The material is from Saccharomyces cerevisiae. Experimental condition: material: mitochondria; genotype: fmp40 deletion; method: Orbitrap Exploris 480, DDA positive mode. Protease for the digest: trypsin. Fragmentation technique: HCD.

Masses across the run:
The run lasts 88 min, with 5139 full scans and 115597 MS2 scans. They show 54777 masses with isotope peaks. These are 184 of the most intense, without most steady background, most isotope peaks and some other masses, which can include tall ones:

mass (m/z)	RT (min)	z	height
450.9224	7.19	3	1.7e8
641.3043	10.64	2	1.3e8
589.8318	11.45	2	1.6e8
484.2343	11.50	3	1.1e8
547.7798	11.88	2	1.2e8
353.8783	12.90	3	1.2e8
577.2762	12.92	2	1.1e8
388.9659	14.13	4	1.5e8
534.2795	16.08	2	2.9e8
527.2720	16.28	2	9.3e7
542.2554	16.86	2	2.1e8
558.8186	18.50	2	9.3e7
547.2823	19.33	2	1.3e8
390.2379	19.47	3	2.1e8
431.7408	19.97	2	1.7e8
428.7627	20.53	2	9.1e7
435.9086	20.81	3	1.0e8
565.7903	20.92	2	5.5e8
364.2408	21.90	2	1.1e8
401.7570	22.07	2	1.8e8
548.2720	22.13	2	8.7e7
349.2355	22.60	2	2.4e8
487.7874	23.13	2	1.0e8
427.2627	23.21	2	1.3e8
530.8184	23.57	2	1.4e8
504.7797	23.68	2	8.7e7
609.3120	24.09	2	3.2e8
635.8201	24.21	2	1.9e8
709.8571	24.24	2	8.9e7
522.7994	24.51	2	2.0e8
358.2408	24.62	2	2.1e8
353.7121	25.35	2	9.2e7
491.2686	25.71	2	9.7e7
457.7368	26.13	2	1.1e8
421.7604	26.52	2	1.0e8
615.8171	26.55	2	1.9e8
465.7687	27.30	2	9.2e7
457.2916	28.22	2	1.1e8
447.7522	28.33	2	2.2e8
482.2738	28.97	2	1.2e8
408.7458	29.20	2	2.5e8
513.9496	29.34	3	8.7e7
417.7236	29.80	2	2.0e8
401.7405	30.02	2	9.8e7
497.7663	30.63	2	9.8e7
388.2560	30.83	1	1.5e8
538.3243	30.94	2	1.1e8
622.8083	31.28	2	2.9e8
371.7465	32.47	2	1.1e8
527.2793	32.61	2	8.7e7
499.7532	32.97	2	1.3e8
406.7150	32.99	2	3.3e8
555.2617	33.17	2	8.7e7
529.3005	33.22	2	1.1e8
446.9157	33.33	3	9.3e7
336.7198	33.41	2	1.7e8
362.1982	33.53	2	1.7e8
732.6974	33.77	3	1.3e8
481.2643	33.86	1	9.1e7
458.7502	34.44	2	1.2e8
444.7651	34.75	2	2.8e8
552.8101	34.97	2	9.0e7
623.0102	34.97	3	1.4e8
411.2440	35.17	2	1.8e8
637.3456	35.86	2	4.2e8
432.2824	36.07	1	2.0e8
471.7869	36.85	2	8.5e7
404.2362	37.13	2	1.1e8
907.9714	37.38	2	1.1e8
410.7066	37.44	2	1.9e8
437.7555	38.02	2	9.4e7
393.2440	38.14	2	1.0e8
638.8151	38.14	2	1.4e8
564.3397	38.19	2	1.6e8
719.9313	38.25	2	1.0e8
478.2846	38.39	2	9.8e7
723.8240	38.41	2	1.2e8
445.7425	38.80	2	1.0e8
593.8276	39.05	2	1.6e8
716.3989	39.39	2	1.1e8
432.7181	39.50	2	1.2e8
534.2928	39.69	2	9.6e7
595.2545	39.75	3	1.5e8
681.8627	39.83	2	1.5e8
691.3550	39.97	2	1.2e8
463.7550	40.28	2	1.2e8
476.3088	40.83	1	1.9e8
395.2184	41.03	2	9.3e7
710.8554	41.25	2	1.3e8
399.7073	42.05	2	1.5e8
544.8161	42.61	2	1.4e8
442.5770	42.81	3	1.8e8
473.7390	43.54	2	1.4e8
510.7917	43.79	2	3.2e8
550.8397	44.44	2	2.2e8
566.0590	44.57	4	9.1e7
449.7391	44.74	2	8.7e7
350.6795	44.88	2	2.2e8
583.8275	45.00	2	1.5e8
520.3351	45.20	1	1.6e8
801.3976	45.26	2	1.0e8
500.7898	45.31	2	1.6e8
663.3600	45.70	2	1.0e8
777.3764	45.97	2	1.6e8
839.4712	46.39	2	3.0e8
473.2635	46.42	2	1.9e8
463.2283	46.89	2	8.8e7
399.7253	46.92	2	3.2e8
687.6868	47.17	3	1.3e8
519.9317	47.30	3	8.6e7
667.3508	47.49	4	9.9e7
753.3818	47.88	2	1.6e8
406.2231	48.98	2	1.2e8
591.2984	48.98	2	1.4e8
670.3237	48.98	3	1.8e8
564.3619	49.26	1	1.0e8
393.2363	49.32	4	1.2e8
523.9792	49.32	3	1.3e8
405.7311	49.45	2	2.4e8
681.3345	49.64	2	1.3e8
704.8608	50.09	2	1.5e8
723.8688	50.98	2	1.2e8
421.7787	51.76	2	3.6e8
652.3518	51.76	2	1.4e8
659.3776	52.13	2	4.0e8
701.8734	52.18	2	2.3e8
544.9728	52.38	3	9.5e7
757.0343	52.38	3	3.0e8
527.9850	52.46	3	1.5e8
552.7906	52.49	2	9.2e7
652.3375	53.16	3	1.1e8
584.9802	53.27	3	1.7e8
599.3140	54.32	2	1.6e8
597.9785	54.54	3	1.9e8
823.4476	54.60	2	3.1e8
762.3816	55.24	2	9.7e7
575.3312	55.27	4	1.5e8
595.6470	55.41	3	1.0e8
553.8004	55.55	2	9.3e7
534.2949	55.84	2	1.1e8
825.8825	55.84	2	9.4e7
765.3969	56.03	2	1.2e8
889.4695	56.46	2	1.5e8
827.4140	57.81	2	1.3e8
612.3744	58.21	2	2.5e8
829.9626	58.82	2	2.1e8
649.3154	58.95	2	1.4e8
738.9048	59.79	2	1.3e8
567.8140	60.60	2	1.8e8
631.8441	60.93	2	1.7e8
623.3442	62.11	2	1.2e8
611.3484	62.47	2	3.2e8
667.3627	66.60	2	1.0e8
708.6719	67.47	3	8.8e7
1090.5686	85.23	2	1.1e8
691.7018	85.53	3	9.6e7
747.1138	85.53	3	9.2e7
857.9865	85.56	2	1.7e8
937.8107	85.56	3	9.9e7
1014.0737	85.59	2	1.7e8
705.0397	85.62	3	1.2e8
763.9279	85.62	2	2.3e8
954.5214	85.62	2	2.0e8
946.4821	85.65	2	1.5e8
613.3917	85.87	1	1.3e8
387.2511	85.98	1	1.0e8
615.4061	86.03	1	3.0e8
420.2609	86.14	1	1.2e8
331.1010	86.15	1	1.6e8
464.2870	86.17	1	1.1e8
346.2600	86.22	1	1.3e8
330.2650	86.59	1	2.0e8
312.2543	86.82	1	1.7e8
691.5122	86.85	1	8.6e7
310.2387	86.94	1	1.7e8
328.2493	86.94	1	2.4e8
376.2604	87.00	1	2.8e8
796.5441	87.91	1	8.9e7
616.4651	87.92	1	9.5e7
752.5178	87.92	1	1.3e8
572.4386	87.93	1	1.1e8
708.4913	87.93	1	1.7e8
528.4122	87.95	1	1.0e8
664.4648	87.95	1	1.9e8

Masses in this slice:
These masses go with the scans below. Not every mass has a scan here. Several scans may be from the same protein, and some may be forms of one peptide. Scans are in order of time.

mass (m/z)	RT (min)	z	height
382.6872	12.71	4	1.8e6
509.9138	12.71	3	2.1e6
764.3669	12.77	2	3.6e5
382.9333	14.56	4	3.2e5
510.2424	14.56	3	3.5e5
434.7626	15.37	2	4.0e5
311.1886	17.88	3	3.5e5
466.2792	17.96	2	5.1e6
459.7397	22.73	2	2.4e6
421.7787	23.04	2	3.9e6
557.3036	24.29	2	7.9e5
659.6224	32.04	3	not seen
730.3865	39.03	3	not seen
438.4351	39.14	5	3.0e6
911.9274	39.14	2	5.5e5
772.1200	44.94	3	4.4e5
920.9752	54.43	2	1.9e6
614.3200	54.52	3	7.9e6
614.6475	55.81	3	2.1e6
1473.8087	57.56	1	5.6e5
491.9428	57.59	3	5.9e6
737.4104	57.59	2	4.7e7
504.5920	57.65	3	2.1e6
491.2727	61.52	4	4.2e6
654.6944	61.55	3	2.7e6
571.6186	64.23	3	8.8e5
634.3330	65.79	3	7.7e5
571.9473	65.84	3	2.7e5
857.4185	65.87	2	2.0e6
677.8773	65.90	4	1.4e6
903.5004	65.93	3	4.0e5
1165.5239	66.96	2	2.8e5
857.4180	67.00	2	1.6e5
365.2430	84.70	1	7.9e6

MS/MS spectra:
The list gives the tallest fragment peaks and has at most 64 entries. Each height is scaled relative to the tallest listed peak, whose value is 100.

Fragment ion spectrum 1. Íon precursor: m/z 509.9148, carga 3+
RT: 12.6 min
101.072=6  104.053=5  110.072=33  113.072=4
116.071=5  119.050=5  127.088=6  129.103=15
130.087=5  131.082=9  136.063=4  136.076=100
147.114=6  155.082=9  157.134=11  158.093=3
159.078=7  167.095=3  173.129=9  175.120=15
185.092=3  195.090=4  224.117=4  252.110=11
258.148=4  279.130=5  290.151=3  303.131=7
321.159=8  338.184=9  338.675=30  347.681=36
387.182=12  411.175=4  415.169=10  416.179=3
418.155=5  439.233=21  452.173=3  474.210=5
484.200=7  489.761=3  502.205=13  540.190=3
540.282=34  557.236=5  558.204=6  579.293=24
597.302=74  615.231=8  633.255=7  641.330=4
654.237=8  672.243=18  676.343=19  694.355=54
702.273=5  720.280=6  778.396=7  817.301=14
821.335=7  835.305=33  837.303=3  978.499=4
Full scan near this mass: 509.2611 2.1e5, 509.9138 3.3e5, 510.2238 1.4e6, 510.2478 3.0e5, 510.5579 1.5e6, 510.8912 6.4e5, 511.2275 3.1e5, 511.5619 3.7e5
Identified fragments:
147.11: y1
641.33: y5
778.40: y6
978.50: y8
489.76: y8 2+
159.08: b2
129.10: y1-H2O
130.09: y1-NH3
258.15: y2-H2O
131.08: a2
338.18: int(SLH)
110.07: Imm-H
136.08: Imm-Y
Proposed peptides:
1. ASNNYSLHDIHEK, probability 90%
Source protein: Intermediate cleaving peptidase 55 (ICP55, P40051)

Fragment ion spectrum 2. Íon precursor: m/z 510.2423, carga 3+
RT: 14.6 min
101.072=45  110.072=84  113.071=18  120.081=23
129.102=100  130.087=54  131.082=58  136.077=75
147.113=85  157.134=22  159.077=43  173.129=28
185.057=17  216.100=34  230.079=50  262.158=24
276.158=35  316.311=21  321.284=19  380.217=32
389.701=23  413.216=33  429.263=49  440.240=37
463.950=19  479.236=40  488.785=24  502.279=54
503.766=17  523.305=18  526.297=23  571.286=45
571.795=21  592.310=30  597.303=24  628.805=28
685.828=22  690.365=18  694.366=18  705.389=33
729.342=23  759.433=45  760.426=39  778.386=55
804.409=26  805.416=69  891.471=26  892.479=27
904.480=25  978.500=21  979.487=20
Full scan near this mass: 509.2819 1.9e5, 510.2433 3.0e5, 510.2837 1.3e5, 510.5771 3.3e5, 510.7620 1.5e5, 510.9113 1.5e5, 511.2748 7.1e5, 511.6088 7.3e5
Compared with scan 1, this peptide measures about 0.98 Da heavier. The peaks in common include scan 1's b2, y1, y6 and y8.
Identified fragments:
147.11: y1
276.16: y2
413.22: y3
526.30: y4
778.39: y6
389.70: y6 2+
891.47: y7
978.50: y8
571.29: y9 2+
628.81: y10 2+
685.83: y11 2+
729.34: y12 2+
159.08: b2
129.10: y1-H2O
130.09: y1-NH3
131.08: a2
230.08: int(NN[+0.9840])
110.07: Imm-H
136.08: Imm-Y
892.48: y7 isotope
Proposed peptides:
1. ASNN[+0.9840]YSLHDIHEK, probability 85%
2. ASN[+0.9840]NYSLHDIHEK, probability 10%
These differ only in where the modification sits.
Source protein: Intermediate cleaving peptidase 55 (ICP55, P40051)

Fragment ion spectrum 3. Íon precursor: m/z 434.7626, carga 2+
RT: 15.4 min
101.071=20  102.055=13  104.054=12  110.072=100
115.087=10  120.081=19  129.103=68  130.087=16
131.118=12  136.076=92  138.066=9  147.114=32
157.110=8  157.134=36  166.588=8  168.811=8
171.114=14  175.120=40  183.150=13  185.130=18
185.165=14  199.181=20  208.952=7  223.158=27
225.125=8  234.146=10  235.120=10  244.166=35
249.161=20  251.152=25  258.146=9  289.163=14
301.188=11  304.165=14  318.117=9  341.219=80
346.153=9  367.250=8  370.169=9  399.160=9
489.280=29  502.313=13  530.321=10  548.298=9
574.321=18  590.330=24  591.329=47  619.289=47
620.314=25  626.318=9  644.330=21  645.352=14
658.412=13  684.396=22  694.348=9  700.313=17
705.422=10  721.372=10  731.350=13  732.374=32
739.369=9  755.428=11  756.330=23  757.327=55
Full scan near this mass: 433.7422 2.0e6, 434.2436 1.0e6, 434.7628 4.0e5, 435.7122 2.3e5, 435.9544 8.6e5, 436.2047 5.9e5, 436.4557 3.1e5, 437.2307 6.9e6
Identified fragments:
147.11: y1
244.17: y2
341.22: y3
684.40: y6
755.43: y7
185.13: b2
129.10: y1-H2O
130.09: y1-NH3
157.13: a2
102.06: Imm-E
Proposed peptides:
1. LAETLPPK, probability 95%
Source protein: Intermediate cleaving peptidase 55 (ICP55, P40051)

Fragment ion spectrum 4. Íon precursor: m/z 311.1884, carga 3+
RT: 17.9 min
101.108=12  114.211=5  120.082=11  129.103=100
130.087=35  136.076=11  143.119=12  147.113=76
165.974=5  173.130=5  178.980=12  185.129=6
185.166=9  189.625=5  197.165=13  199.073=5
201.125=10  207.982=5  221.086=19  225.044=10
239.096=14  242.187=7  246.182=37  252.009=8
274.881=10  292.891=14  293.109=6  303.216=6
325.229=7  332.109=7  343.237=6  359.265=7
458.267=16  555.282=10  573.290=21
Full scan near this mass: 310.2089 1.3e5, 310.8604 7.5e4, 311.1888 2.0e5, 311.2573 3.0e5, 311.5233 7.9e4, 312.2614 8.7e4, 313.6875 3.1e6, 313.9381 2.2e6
Identified fragments:
147.11: y1
246.18: y2
359.27: y3
242.19: b2
343.24: b3
458.27: b4
573.29: b5
129.10: y1-H2O
130.09: y1-NH3
325.23: b3-H2O
555.28: b5-H2O
101.11: a1
332.11: int(TDD)
Proposed peptides:
1. KITDDLVK, probability 99%
Source protein: L-lactate dehydrogenase (cytochrome) (CYB2, P00175)

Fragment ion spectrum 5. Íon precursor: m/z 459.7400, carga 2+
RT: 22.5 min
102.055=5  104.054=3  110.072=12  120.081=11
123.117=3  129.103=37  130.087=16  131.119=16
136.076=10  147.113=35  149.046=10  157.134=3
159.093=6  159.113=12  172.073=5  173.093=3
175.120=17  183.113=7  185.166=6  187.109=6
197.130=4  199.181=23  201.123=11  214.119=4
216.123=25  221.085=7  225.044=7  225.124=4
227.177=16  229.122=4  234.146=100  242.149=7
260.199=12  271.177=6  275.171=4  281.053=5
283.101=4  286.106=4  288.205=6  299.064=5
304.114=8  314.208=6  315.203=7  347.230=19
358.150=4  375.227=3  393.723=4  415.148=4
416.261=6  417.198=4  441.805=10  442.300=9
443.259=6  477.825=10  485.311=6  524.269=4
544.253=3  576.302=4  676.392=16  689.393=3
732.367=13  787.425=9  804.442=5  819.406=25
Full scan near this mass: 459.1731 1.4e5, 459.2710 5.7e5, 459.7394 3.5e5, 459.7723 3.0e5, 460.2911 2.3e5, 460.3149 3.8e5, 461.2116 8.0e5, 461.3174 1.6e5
Identified fragments:
147.11: y1
375.23: y3
732.37: y6
819.41: y7
187.11: b2
544.25: b5
129.10: y1-H2O
130.09: y1-NH3
159.11: a2
102.06: Imm-E
159.09: Imm-W
Proposed peptides:
1. VSGWNVEK, probability 95%
Source protein: Intermediate cleaving peptidase 55 (ICP55, P40051)

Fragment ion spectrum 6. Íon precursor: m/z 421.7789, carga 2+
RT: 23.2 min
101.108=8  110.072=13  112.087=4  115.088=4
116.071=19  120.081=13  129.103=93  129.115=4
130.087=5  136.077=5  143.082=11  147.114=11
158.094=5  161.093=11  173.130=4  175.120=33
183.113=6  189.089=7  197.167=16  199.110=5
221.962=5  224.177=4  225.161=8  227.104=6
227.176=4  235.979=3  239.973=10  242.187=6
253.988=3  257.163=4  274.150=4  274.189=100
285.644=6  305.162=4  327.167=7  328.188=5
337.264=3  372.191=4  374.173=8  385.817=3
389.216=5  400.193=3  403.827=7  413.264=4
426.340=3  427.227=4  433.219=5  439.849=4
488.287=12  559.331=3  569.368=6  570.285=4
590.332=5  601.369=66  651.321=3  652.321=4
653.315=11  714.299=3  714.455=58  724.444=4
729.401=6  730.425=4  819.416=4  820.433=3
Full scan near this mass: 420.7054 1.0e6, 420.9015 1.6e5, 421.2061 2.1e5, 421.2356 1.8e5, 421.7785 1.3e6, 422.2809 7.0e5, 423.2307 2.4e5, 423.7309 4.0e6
Identified fragments:
175.12: y1
274.19: y2
389.22: y3
488.29: y4
601.37: y5
714.46: y6
242.19: b2
569.37: b5
158.09: y1-NH3
257.16: y2-NH3
372.19: y3-NH3
224.18: b2-H2O
225.16: b2-NH3
337.26: b3-H2O
101.11: a1
413.26: parent-NH3 2+
227.18: int(IL)
328.19: int(LVD)
112.09: Imm-R-NH3
129.12: Imm-R
Proposed peptides:
1. KILVDVR, probability 85%
2. KLLVDVR, probability 15%
The I/L forms fit the peaks equally well.
Source protein: L-lactate dehydrogenase (cytochrome) (CYB2, P00175) (or a close relative)

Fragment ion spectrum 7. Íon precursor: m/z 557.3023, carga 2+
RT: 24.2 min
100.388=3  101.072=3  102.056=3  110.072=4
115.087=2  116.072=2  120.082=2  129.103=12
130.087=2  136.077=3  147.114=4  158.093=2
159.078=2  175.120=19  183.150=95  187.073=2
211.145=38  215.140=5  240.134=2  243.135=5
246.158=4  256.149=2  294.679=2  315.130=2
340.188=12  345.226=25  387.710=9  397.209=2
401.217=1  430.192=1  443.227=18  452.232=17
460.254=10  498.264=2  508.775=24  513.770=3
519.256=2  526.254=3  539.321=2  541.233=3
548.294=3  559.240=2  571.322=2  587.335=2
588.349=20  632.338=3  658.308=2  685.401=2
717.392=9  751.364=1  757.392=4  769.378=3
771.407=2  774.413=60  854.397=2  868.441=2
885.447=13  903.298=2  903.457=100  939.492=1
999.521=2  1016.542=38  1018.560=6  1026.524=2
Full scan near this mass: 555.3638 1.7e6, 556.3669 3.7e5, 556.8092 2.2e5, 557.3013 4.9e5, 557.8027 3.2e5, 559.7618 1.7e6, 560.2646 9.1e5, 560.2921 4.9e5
Identified fragments:
175.12: y1
246.16: y2
345.23: y3
460.25: y4
588.35: y5
294.68: y5 2+
717.39: y6
774.41: y7
387.71: y7 2+
903.46: y8
452.23: y8 2+
1016.54: y9
508.78: y9 2+
211.15: b2
340.19: b3
397.21: b4
526.25: b5
769.38: b7
868.44: b8
158.09: y1-NH3
443.23: y4-NH3
571.32: y5-NH3
757.39: y7-NH3
885.45: y8-H2O
999.52: y9-NH3
751.36: b7-H2O
183.15: a2
548.29: parent-H2O 2+
159.08: int(EG-CO)
187.07: int(EG)
215.14: int(LE-CO)
243.14: int(LE)
430.19: int(GEKD)
102.06: Imm-E
Proposed peptides:
1. PLEGEKDVAR, probability 99%
Source protein: L-lactate dehydrogenase (cytochrome) (CYB2, P00175)

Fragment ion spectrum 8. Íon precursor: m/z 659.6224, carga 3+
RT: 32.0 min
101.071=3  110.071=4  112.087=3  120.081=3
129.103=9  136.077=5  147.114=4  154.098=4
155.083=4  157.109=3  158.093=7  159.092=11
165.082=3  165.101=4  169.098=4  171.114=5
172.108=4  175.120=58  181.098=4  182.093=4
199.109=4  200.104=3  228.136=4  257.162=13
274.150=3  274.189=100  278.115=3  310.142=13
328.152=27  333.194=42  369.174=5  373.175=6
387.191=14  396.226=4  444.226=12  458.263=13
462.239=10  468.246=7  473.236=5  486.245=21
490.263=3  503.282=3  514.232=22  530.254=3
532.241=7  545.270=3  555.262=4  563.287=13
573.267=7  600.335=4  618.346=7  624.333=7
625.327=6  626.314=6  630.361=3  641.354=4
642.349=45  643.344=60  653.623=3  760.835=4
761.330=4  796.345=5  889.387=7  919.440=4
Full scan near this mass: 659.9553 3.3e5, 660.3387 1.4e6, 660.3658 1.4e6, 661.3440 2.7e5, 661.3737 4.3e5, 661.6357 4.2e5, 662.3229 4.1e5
Identified fragments: nothing assigned
Proposed peptides: none found

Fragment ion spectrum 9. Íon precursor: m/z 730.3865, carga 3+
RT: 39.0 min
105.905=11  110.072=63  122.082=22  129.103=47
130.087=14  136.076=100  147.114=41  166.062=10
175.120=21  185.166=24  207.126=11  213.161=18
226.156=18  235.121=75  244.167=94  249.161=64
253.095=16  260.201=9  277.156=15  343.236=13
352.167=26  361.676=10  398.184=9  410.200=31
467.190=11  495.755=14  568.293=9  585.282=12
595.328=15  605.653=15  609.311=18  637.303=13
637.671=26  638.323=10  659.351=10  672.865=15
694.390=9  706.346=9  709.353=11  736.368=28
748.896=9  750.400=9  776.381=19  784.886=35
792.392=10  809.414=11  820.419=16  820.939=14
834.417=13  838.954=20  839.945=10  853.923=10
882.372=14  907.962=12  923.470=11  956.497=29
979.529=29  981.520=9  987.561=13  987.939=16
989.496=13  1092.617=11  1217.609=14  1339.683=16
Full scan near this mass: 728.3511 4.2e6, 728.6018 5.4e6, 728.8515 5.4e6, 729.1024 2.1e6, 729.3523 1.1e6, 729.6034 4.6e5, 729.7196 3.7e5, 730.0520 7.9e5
Identified fragments:
147.11: y1
244.17: y2
343.24: y3
595.33: y5
694.39: y6
809.41: y7
979.53: y9
1092.62: y10
907.96: y16 2+
605.65: y16 3+
956.50: y17 2+
277.16: b2
129.10: y1-H2O
130.09: y1-NH3
226.16: y2-H2O
792.39: y7-NH3
748.90: y14-H2O 2+
249.16: a2
398.18: int(YPH)
467.19: int(DVHD)
568.29: int(PHYIG)
110.07: Imm-H
136.08: Imm-Y
Proposed peptides:
1. LYPHYIGHN[+0.9840]LGLDVHDVPK at M+1, probability 70%
2. LYPHYIGHNLGLDVHDVPK at M+2, probability 15%
A deamidated peptide is hard to tell from a heavier isotope of the unmodified one.
Source protein: Intermediate cleaving peptidase 55 (ICP55, P40051)

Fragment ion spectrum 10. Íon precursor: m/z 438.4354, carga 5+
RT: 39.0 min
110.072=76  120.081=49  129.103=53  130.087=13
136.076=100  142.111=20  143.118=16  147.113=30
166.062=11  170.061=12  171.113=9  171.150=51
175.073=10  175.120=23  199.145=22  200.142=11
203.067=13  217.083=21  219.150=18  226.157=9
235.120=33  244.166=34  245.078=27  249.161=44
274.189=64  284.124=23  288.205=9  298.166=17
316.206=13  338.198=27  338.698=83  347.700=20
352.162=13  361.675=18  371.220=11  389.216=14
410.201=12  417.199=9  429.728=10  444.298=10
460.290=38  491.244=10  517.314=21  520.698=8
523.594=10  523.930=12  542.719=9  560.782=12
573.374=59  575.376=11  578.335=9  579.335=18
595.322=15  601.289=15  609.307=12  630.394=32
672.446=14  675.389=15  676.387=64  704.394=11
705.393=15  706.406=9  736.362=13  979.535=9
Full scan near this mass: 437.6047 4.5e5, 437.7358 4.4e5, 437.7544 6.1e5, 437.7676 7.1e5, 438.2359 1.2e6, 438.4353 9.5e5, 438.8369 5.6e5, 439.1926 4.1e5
Identified fragments:
147.11: y1
244.17: y2
595.32: y5
298.17: y5 2+
347.70: y6 2+
979.54: y9
491.24: b8 2+
129.10: y1-H2O
130.09: y1-NH3
226.16: y2-H2O
676.39: y6-H2O
338.70: y6-H2O 2+
249.16: a2
352.16: int(DVH)
110.07: Imm-H
136.08: Imm-Y
Proposed peptides:
1. LYPHYIGHNLGLDVHDVPK at M+1, probability 90%
Source protein: Intermediate cleaving peptidase 55 (ICP55, P40051)

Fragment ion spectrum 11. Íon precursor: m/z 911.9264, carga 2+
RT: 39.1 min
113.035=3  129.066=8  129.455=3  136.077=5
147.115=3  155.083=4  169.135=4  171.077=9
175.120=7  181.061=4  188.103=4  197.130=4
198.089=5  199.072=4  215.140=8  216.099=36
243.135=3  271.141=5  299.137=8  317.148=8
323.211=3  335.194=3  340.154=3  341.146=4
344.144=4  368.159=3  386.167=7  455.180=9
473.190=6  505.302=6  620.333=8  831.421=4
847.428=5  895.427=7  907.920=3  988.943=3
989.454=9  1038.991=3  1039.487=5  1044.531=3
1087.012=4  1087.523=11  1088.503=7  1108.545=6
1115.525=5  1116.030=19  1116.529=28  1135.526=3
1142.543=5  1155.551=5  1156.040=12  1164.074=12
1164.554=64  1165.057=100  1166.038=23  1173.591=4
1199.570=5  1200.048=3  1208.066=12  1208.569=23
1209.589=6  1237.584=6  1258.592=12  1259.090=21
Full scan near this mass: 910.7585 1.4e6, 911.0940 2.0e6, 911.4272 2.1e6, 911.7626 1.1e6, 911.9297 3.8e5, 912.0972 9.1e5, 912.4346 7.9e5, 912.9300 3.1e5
Identified fragments:
147.12: y1
335.19: y3
505.30: y5
620.33: y6
895.43: y8
1108.55: y10
1237.58: y11
243.14: b2
473.19: b4
1173.59: y11-CH4SO
340.15: b3-H2O
455.18: b4-H2O
215.14: a2
Proposed peptides:
1. EIDDLENVM[+15.9949]QN[+0.9840]GLSTK, probability 90%
Source protein: Intermediate cleaving peptidase 55 (ICP55, P40051)

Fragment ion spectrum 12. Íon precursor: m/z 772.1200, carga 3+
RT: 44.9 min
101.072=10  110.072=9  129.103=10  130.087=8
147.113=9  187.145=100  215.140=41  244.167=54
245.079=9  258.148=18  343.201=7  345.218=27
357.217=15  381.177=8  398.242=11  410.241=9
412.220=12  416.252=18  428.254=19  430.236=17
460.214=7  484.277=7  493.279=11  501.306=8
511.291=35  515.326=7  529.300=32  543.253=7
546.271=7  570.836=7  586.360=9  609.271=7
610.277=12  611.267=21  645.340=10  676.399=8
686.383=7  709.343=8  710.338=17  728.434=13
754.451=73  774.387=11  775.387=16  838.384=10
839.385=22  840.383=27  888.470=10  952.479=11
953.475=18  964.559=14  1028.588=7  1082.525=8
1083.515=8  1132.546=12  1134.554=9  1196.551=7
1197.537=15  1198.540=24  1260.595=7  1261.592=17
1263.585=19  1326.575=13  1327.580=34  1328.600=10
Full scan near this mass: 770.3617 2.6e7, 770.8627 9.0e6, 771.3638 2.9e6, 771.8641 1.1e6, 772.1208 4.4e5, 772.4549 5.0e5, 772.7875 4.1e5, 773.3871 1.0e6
Identified fragments:
147.11: y1
187.15: y3 2+
570.84: y9 2+
964.56: b9
129.10: y1-H2O
130.09: y1-NH3
410.24: b8-NH3 2+
101.07: Imm-Q
110.07: Imm-H
Proposed peptides:
1. VRIPIEAGQPLHETRPFLIK, probability 60%
Source protein: Intermediate cleaving peptidase 55 (ICP55, P40051), if the peptide is right

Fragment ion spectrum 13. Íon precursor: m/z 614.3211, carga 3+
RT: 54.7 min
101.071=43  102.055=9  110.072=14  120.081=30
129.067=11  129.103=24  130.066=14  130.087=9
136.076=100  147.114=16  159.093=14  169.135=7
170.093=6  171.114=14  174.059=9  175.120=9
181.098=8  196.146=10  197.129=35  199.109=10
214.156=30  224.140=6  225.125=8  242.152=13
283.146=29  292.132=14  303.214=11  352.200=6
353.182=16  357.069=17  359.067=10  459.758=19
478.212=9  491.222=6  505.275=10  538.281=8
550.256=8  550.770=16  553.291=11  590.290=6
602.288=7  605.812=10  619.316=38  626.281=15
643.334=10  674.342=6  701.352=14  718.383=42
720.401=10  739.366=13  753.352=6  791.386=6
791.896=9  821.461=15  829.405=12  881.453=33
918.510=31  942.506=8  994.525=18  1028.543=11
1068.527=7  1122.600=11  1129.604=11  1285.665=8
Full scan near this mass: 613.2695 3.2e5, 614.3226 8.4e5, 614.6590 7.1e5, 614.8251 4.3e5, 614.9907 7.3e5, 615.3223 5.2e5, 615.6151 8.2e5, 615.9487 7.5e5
Identified fragments:
147.11: y1
303.21: y2
505.28: y4
619.32: y5
718.38: y6
881.45: y7
994.53: y8
1122.60: y9
1285.67: y10
643.33: y10 2+
242.15: b2
129.10: y1-H2O
130.09: y1-NH3
602.29: y5-NH3
553.29: y9-NH3 2+
791.39: y12-H2O 2+
791.90: y12-NH3 2+
224.14: b2-H2O
225.13: b2-NH3
352.20: b3-H2O
353.18: b3-NH3
538.28: b4-H2O
701.35: b5-H2O
829.41: b6-H2O
942.51: b7-H2O
101.07: a1
214.16: a2
292.13: int(YQ)
478.21: int(QWY)
136.08: Imm-Y
159.09: Imm-W
Proposed peptides:
1. QIQWYQLYVNSDRK, probability 99%
Source protein: L-lactate dehydrogenase (cytochrome) (CYB2, P00175)

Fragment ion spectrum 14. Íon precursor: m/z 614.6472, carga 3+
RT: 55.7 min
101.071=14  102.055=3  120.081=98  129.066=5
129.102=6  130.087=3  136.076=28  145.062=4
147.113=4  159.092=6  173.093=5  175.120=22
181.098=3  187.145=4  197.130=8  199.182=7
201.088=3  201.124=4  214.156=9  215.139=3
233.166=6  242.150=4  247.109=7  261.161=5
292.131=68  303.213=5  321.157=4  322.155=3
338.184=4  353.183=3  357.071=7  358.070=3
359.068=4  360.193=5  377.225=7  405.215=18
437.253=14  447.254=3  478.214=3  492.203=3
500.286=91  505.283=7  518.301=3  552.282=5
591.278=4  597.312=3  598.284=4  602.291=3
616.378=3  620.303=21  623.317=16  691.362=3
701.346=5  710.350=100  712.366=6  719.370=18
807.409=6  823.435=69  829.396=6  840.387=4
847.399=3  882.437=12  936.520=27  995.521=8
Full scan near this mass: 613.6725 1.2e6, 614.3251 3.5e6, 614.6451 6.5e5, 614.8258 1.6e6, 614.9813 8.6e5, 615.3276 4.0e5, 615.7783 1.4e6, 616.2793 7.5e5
Relative to scan 13, this peptide measures about 0.98 Da heavier. The peaks in common include that scan's b2, y1, y2 and y4. Shifted by that mass: that scan's y5 to 620.30, y6 to 719.37, y7 to 882.44, y8 to 995.52.
Identified fragments:
147.11: y1
303.21: y2
505.28: y4
620.30: y5
719.37: y6
360.19: y6 2+
882.44: y7
995.52: y8
242.15: b2
847.40: b6
129.10: y1-H2O
130.09: y1-NH3
602.29: y5-H2O
353.18: b3-NH3
701.35: b5-H2O
829.40: b6-H2O
101.07: a1
214.16: a2
136.08: Imm-Y
159.09: Imm-W
Proposed peptides:
1. QIQWYQLYVN[+0.9840]SDRK, probability 99%
Source protein: L-lactate dehydrogenase (cytochrome) (CYB2, P00175)

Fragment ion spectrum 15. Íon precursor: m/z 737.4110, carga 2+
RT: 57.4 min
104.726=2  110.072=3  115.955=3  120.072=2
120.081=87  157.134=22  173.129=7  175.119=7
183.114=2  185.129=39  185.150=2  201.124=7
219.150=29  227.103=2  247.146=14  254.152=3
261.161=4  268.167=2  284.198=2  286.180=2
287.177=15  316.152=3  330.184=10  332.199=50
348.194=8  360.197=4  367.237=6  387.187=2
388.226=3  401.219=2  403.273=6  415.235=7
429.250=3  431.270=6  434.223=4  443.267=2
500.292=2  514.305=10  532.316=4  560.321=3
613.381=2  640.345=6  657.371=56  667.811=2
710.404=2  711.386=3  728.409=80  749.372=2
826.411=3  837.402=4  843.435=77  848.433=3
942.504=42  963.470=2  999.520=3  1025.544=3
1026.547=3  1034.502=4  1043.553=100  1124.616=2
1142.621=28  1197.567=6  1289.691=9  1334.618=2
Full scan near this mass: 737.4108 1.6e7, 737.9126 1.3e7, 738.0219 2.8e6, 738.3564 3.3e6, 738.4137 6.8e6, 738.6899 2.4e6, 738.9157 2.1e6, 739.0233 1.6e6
Identified fragments:
175.12: y1
360.20: y3
560.32: y5
657.37: y6
728.41: y7
843.44: y8
942.50: y9
1043.55: y10
1142.62: y11
1289.69: y12
185.13: b2
332.20: b3
431.27: b4
532.32: b5
640.35: y6-NH3
710.40: y7-H2O
711.39: y7-NH3
826.41: y8-NH3
1025.54: y10-H2O
1124.62: y11-H2O
514.31: b5-H2O
157.13: a2
403.27: a4
173.13: int(VT-CO)
183.11: int(VT-H2O)
201.12: int(VT)
219.15: int(FV-CO)
247.15: int(FV)
261.16: int(LF)
316.15: int(TVD)
330.18: int(FVT-H2O)
348.19: int(FVT)
387.19: int(TVDA)
120.08: Imm-F
1026.55: y10-H2O isotope
Proposed peptides:
1. ALFVTVDAPSLGQR, probability 99%
Source protein: L-lactate dehydrogenase (cytochrome) (CYB2, P00175)

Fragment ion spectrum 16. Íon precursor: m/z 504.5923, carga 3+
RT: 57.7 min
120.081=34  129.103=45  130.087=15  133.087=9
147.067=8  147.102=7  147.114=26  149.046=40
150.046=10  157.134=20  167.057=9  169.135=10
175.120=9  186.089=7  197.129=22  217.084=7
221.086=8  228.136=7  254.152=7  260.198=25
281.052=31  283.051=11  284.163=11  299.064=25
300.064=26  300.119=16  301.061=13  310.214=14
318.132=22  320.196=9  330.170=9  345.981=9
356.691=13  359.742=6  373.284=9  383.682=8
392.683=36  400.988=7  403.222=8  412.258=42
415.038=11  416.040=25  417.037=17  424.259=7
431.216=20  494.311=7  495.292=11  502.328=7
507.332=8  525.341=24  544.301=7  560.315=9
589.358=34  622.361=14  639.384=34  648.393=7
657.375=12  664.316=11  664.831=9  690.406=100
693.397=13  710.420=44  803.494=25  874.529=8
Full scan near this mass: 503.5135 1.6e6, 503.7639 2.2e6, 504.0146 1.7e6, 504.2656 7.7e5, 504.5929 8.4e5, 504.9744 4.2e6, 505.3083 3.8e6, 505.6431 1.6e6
Identified fragments:
175.12: y1
560.32: y5
657.38: y6
664.32: y12 2+
157.13: a2
120.08: Imm-F
Proposed peptides:
1. ALFVTVDAPSLGQR and a calcium ion in place of two protons (+37.947 Da), position not fixed by the fragments, probability 35%
Source protein: L-lactate dehydrogenase (cytochrome) (CYB2, P00175), if the peptide is right

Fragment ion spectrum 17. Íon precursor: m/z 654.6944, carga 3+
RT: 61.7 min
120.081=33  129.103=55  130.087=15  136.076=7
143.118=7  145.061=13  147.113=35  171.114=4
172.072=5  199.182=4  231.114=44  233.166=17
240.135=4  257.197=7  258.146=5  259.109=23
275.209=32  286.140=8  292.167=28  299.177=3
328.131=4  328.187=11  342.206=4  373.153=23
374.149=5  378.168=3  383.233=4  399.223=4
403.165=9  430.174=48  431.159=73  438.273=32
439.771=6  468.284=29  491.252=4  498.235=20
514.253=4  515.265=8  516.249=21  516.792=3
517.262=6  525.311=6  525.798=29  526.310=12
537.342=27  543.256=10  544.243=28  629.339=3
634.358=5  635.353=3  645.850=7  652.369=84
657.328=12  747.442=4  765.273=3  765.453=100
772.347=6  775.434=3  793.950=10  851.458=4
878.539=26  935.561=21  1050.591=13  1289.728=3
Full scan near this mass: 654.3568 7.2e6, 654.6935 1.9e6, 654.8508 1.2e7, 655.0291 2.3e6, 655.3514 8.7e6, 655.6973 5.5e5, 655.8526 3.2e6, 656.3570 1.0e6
Identified fragments:
147.11: y1
275.21: y2
1289.73: y10
793.95: y13 2+
851.46: y14 2+
129.10: y1-H2O
130.09: y1-NH3
257.20: y2-H2O
629.34: y5-NH3
233.17: a2
120.08: Imm-F
Proposed peptides:
1. FIDPSLTWKDIEELKK, probability 90%
Source protein: L-lactate dehydrogenase (cytochrome) (CYB2, P00175)

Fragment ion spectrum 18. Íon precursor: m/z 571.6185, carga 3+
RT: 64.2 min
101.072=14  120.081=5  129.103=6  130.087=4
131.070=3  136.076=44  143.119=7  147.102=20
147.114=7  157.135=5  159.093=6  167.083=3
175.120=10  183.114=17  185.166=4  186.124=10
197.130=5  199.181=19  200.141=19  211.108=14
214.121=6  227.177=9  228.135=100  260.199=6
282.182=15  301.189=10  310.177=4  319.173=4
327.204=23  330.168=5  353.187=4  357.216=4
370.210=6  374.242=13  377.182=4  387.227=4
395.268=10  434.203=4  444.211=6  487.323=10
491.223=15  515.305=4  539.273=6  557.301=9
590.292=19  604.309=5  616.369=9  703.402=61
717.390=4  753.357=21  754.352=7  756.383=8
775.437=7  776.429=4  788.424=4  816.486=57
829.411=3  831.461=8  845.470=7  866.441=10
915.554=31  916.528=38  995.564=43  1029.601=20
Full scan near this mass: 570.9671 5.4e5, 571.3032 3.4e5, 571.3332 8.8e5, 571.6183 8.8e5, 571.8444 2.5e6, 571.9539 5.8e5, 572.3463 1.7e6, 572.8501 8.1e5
Against scan 14, this peptide measures about 129.09 Da lighter. Moved by the same mass: that scan's y5 to 491.22 (y4 here), y6 to 590.29 (y5 here), y7 to 753.36 (y6 here), y8 to 866.44 (y7 here).
Identified fragments:
175.12: y1
377.18: y3
491.22: y4
590.29: y5
753.36: y6
866.44: y7
370.21: b3
353.19: b3-NH3
101.07: a1
136.08: Imm-Y
159.09: Imm-W
Proposed peptides:
1. QIQWYQLYVNSDR, probability 99%
Source protein: L-lactate dehydrogenase (cytochrome) (CYB2, P00175)

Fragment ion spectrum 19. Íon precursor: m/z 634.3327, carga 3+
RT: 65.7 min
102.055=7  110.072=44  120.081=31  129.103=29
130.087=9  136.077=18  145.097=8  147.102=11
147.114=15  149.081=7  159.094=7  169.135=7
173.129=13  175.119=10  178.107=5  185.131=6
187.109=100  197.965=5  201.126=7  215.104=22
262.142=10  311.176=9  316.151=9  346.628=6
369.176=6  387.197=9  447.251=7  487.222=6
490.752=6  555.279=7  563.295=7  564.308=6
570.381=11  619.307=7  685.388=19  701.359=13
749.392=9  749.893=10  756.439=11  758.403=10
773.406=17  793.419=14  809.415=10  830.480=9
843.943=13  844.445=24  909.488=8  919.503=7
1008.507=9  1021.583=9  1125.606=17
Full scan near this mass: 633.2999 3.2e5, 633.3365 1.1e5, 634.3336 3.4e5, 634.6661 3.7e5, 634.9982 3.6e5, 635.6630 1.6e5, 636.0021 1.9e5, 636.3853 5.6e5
Identified fragments: nothing assigned
Proposed peptides: unknown

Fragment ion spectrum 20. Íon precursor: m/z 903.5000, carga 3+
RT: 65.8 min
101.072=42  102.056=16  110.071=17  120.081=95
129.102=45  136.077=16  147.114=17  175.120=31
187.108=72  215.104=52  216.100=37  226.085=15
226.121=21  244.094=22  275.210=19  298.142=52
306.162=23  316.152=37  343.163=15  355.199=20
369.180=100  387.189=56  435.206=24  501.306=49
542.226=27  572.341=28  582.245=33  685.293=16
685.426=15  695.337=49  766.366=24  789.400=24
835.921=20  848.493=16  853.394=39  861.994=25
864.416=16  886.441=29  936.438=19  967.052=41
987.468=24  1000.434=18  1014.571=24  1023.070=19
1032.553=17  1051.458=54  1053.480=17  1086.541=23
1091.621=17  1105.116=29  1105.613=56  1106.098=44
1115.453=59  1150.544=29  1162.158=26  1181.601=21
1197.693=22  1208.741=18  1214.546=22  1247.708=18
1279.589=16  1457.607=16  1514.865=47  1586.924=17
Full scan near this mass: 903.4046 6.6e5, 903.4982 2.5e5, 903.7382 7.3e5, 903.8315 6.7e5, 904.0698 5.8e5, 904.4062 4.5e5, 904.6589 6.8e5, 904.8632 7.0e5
Identified fragments:
147.11: y1
275.21: y2
501.31: y4
572.34: y5
685.43: y6
848.49: y7
1091.62: y9
1514.87: y13
861.99: y15 2+
967.05: y17 2+
1105.12: y19 2+
1247.71: y22 2+
215.10: b2
316.15: b3
387.19: b4
129.10: y1-H2O
1023.07: y18-NH3 2+
298.14: b3-H2O
369.18: b4-H2O
187.11: a2
355.20: int(PEK)
102.06: Imm-E
110.07: Imm-H
120.08: Imm-F
136.08: Imm-Y
1105.61: y19 2+ isotope
Proposed peptides:
1. DVTAIFEPLHAPNVIDKYIAPEKK, probability 99%
Source protein: L-lactate dehydrogenase (cytochrome) (CYB2, P00175)

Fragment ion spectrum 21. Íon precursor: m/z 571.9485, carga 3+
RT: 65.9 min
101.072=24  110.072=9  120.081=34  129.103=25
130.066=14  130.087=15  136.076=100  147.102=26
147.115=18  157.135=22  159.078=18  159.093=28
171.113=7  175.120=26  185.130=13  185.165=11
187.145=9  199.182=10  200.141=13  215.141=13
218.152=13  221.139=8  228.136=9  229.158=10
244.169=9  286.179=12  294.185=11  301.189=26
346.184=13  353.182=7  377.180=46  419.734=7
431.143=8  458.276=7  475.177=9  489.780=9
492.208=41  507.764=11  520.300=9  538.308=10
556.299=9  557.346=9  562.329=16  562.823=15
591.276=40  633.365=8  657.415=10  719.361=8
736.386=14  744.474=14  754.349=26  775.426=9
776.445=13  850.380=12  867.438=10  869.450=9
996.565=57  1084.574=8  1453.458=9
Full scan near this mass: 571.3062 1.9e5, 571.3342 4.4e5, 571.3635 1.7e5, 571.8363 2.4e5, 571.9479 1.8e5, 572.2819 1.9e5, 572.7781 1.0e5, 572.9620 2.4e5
Against scan 18, this peptide measures about 0.99 Da heavier. Shared peaks include scan 18's y1 and y3. Moved by the same mass: that scan's y4 to 492.21, y5 to 591.28, y6 to 754.35.
Identified fragments:
175.12: y1
377.18: y3
492.21: y4
591.28: y5
754.35: y6
556.30: b4
719.36: b5
475.18: y4-NH3
353.18: b3-NH3
101.07: a1
136.08: Imm-Y
159.09: Imm-W
Proposed peptides:
1. QIQWYQLYVN[+0.9840]SDR, probability 99%
Source protein: L-lactate dehydrogenase (cytochrome) (CYB2, P00175)

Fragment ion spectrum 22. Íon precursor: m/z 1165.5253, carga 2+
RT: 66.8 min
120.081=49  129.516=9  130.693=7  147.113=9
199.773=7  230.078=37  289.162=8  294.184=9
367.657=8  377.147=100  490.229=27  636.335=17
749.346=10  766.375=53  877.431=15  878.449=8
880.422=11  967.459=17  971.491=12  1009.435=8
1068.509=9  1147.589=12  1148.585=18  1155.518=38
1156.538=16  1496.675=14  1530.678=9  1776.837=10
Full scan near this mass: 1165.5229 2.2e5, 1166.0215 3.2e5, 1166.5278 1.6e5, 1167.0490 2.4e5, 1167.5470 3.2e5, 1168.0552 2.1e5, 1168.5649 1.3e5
Identified fragments:
147.11: y1
294.18: y2
766.38: y7
880.42: y8
967.46: y9
1068.51: y10
1155.52: y11
1530.68: y14
230.08: b2
377.15: b3
490.23: b4
749.35: y7-NH3
120.08: Imm-F
Proposed peptides:
1. NDFIYFDM[+15.9949]LSTSNPSSSNFK, probability 99%
Source protein: Intermediate cleaving peptidase 55 (ICP55, P40051)

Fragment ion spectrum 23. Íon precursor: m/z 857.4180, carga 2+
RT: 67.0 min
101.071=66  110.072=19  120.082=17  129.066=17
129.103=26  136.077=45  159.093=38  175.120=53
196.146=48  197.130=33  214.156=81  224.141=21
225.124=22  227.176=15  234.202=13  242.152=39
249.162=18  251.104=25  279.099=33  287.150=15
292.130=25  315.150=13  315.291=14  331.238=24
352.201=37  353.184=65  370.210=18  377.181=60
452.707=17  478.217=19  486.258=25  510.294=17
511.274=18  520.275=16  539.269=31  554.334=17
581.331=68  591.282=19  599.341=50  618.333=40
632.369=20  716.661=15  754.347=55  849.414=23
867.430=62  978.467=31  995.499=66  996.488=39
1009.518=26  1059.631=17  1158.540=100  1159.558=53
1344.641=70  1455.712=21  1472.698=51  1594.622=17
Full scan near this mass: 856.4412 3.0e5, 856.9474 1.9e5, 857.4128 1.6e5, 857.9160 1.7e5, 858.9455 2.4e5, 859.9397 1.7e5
The same neutral mass as scan 21, in a different charge state. Shared peaks include scan 21's y1, y3, y5 and y6.
Identified fragments:
175.12: y1
377.18: y3
591.28: y5
754.35: y6
867.43: y7
995.50: y8
1158.54: y9
1344.64: y10
1472.70: y11
242.15: b2
370.21: b3
849.41: y7-H2O
978.47: y8-NH3
224.14: b2-H2O
225.12: b2-NH3
352.20: b3-H2O
353.18: b3-NH3
539.27: b4-NH3
101.07: a1
214.16: a2
292.13: int(YQ)
315.15: int(QW)
136.08: Imm-Y
159.09: Imm-W
Proposed peptides:
1. QIQWYQLYVN[+0.9840]SDR, probability 98%
Source protein: L-lactate dehydrogenase (cytochrome) (CYB2, P00175)

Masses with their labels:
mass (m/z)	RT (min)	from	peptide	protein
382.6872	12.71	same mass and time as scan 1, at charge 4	ASNNYSLHDIHEK	ICP55
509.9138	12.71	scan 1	ASNNYSLHDIHEK	ICP55
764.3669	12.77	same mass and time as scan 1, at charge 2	ASNNYSLHDIHEK	ICP55
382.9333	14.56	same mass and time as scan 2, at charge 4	ASNN[+0.9840]YSLHDIHEK (site uncertain)	ICP55
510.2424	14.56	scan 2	ASNN[+0.9840]YSLHDIHEK (site uncertain)	ICP55
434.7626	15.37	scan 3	LAETLPPK	ICP55
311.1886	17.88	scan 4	KITDDLVK	CYB2
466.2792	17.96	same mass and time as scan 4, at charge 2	KITDDLVK	CYB2
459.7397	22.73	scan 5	VSGWNVEK	ICP55
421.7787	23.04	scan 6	KILVDVR	CYB2 (or a close relative)
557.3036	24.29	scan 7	PLEGEKDVAR	CYB2
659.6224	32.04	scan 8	not assigned	-
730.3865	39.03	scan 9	LYPHYIGHN[+0.9840]LGLDVHDVPK at M+1 (uncertain)	ICP55
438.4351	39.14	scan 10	LYPHYIGHNLGLDVHDVPK at M+1	ICP55
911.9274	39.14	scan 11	EIDDLENVM[+15.9949]QN[+0.9840]GLSTK	ICP55
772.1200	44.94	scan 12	VRIPIEAGQPLHETRPFLIK (uncertain)	ICP55, if the peptide is right
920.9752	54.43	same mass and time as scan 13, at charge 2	QIQWYQLYVNSDRK	CYB2
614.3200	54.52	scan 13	QIQWYQLYVNSDRK	CYB2
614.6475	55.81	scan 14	QIQWYQLYVN[+0.9840]SDRK	CYB2
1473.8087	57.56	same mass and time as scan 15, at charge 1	ALFVTVDAPSLGQR	CYB2
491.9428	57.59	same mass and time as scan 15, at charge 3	ALFVTVDAPSLGQR	CYB2
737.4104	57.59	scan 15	ALFVTVDAPSLGQR	CYB2
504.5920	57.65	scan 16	ALFVTVDAPSLGQR and a calcium ion in place of two protons (+37.947 Da), position not fixed by the fragments (only a guess)	CYB2, if the peptide is right
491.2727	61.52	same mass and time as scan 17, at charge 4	FIDPSLTWKDIEELKK	CYB2
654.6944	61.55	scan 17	FIDPSLTWKDIEELKK	CYB2
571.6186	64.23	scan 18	QIQWYQLYVNSDR	CYB2
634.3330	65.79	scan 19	not assigned	-
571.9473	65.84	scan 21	QIQWYQLYVN[+0.9840]SDR	CYB2
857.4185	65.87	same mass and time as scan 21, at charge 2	QIQWYQLYVN[+0.9840]SDR	CYB2
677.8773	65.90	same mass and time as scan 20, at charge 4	DVTAIFEPLHAPNVIDKYIAPEKK	CYB2
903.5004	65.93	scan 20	DVTAIFEPLHAPNVIDKYIAPEKK	CYB2
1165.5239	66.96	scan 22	NDFIYFDM[+15.9949]LSTSNPSSSNFK	ICP55
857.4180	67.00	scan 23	QIQWYQLYVN[+0.9840]SDR	CYB2
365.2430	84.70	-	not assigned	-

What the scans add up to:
- Scans 1, 2, 3, 5, 9, 10, 11 and 22: 6 peptides of Intermediate cleaving peptidase 55 (ICP55, P40051). These scans cover residues 77-84, 188-207, 373-385, 402-428 and 487-502 of its 511 residues. Scan 12 may belong here too.
- Scans 4, 6, 7, 13, 14, 15, 17, 18, 20, 21 and 23: 8 peptides of L-lactate dehydrogenase (cytochrome) (CYB2, P00175). These scans cover residues 137-160, 249-255, 285-294, 327-347, 356-369 and 405-420 of its 591 residues. 1 of the peptides could also come from a close relative. Scan 16 may belong here too.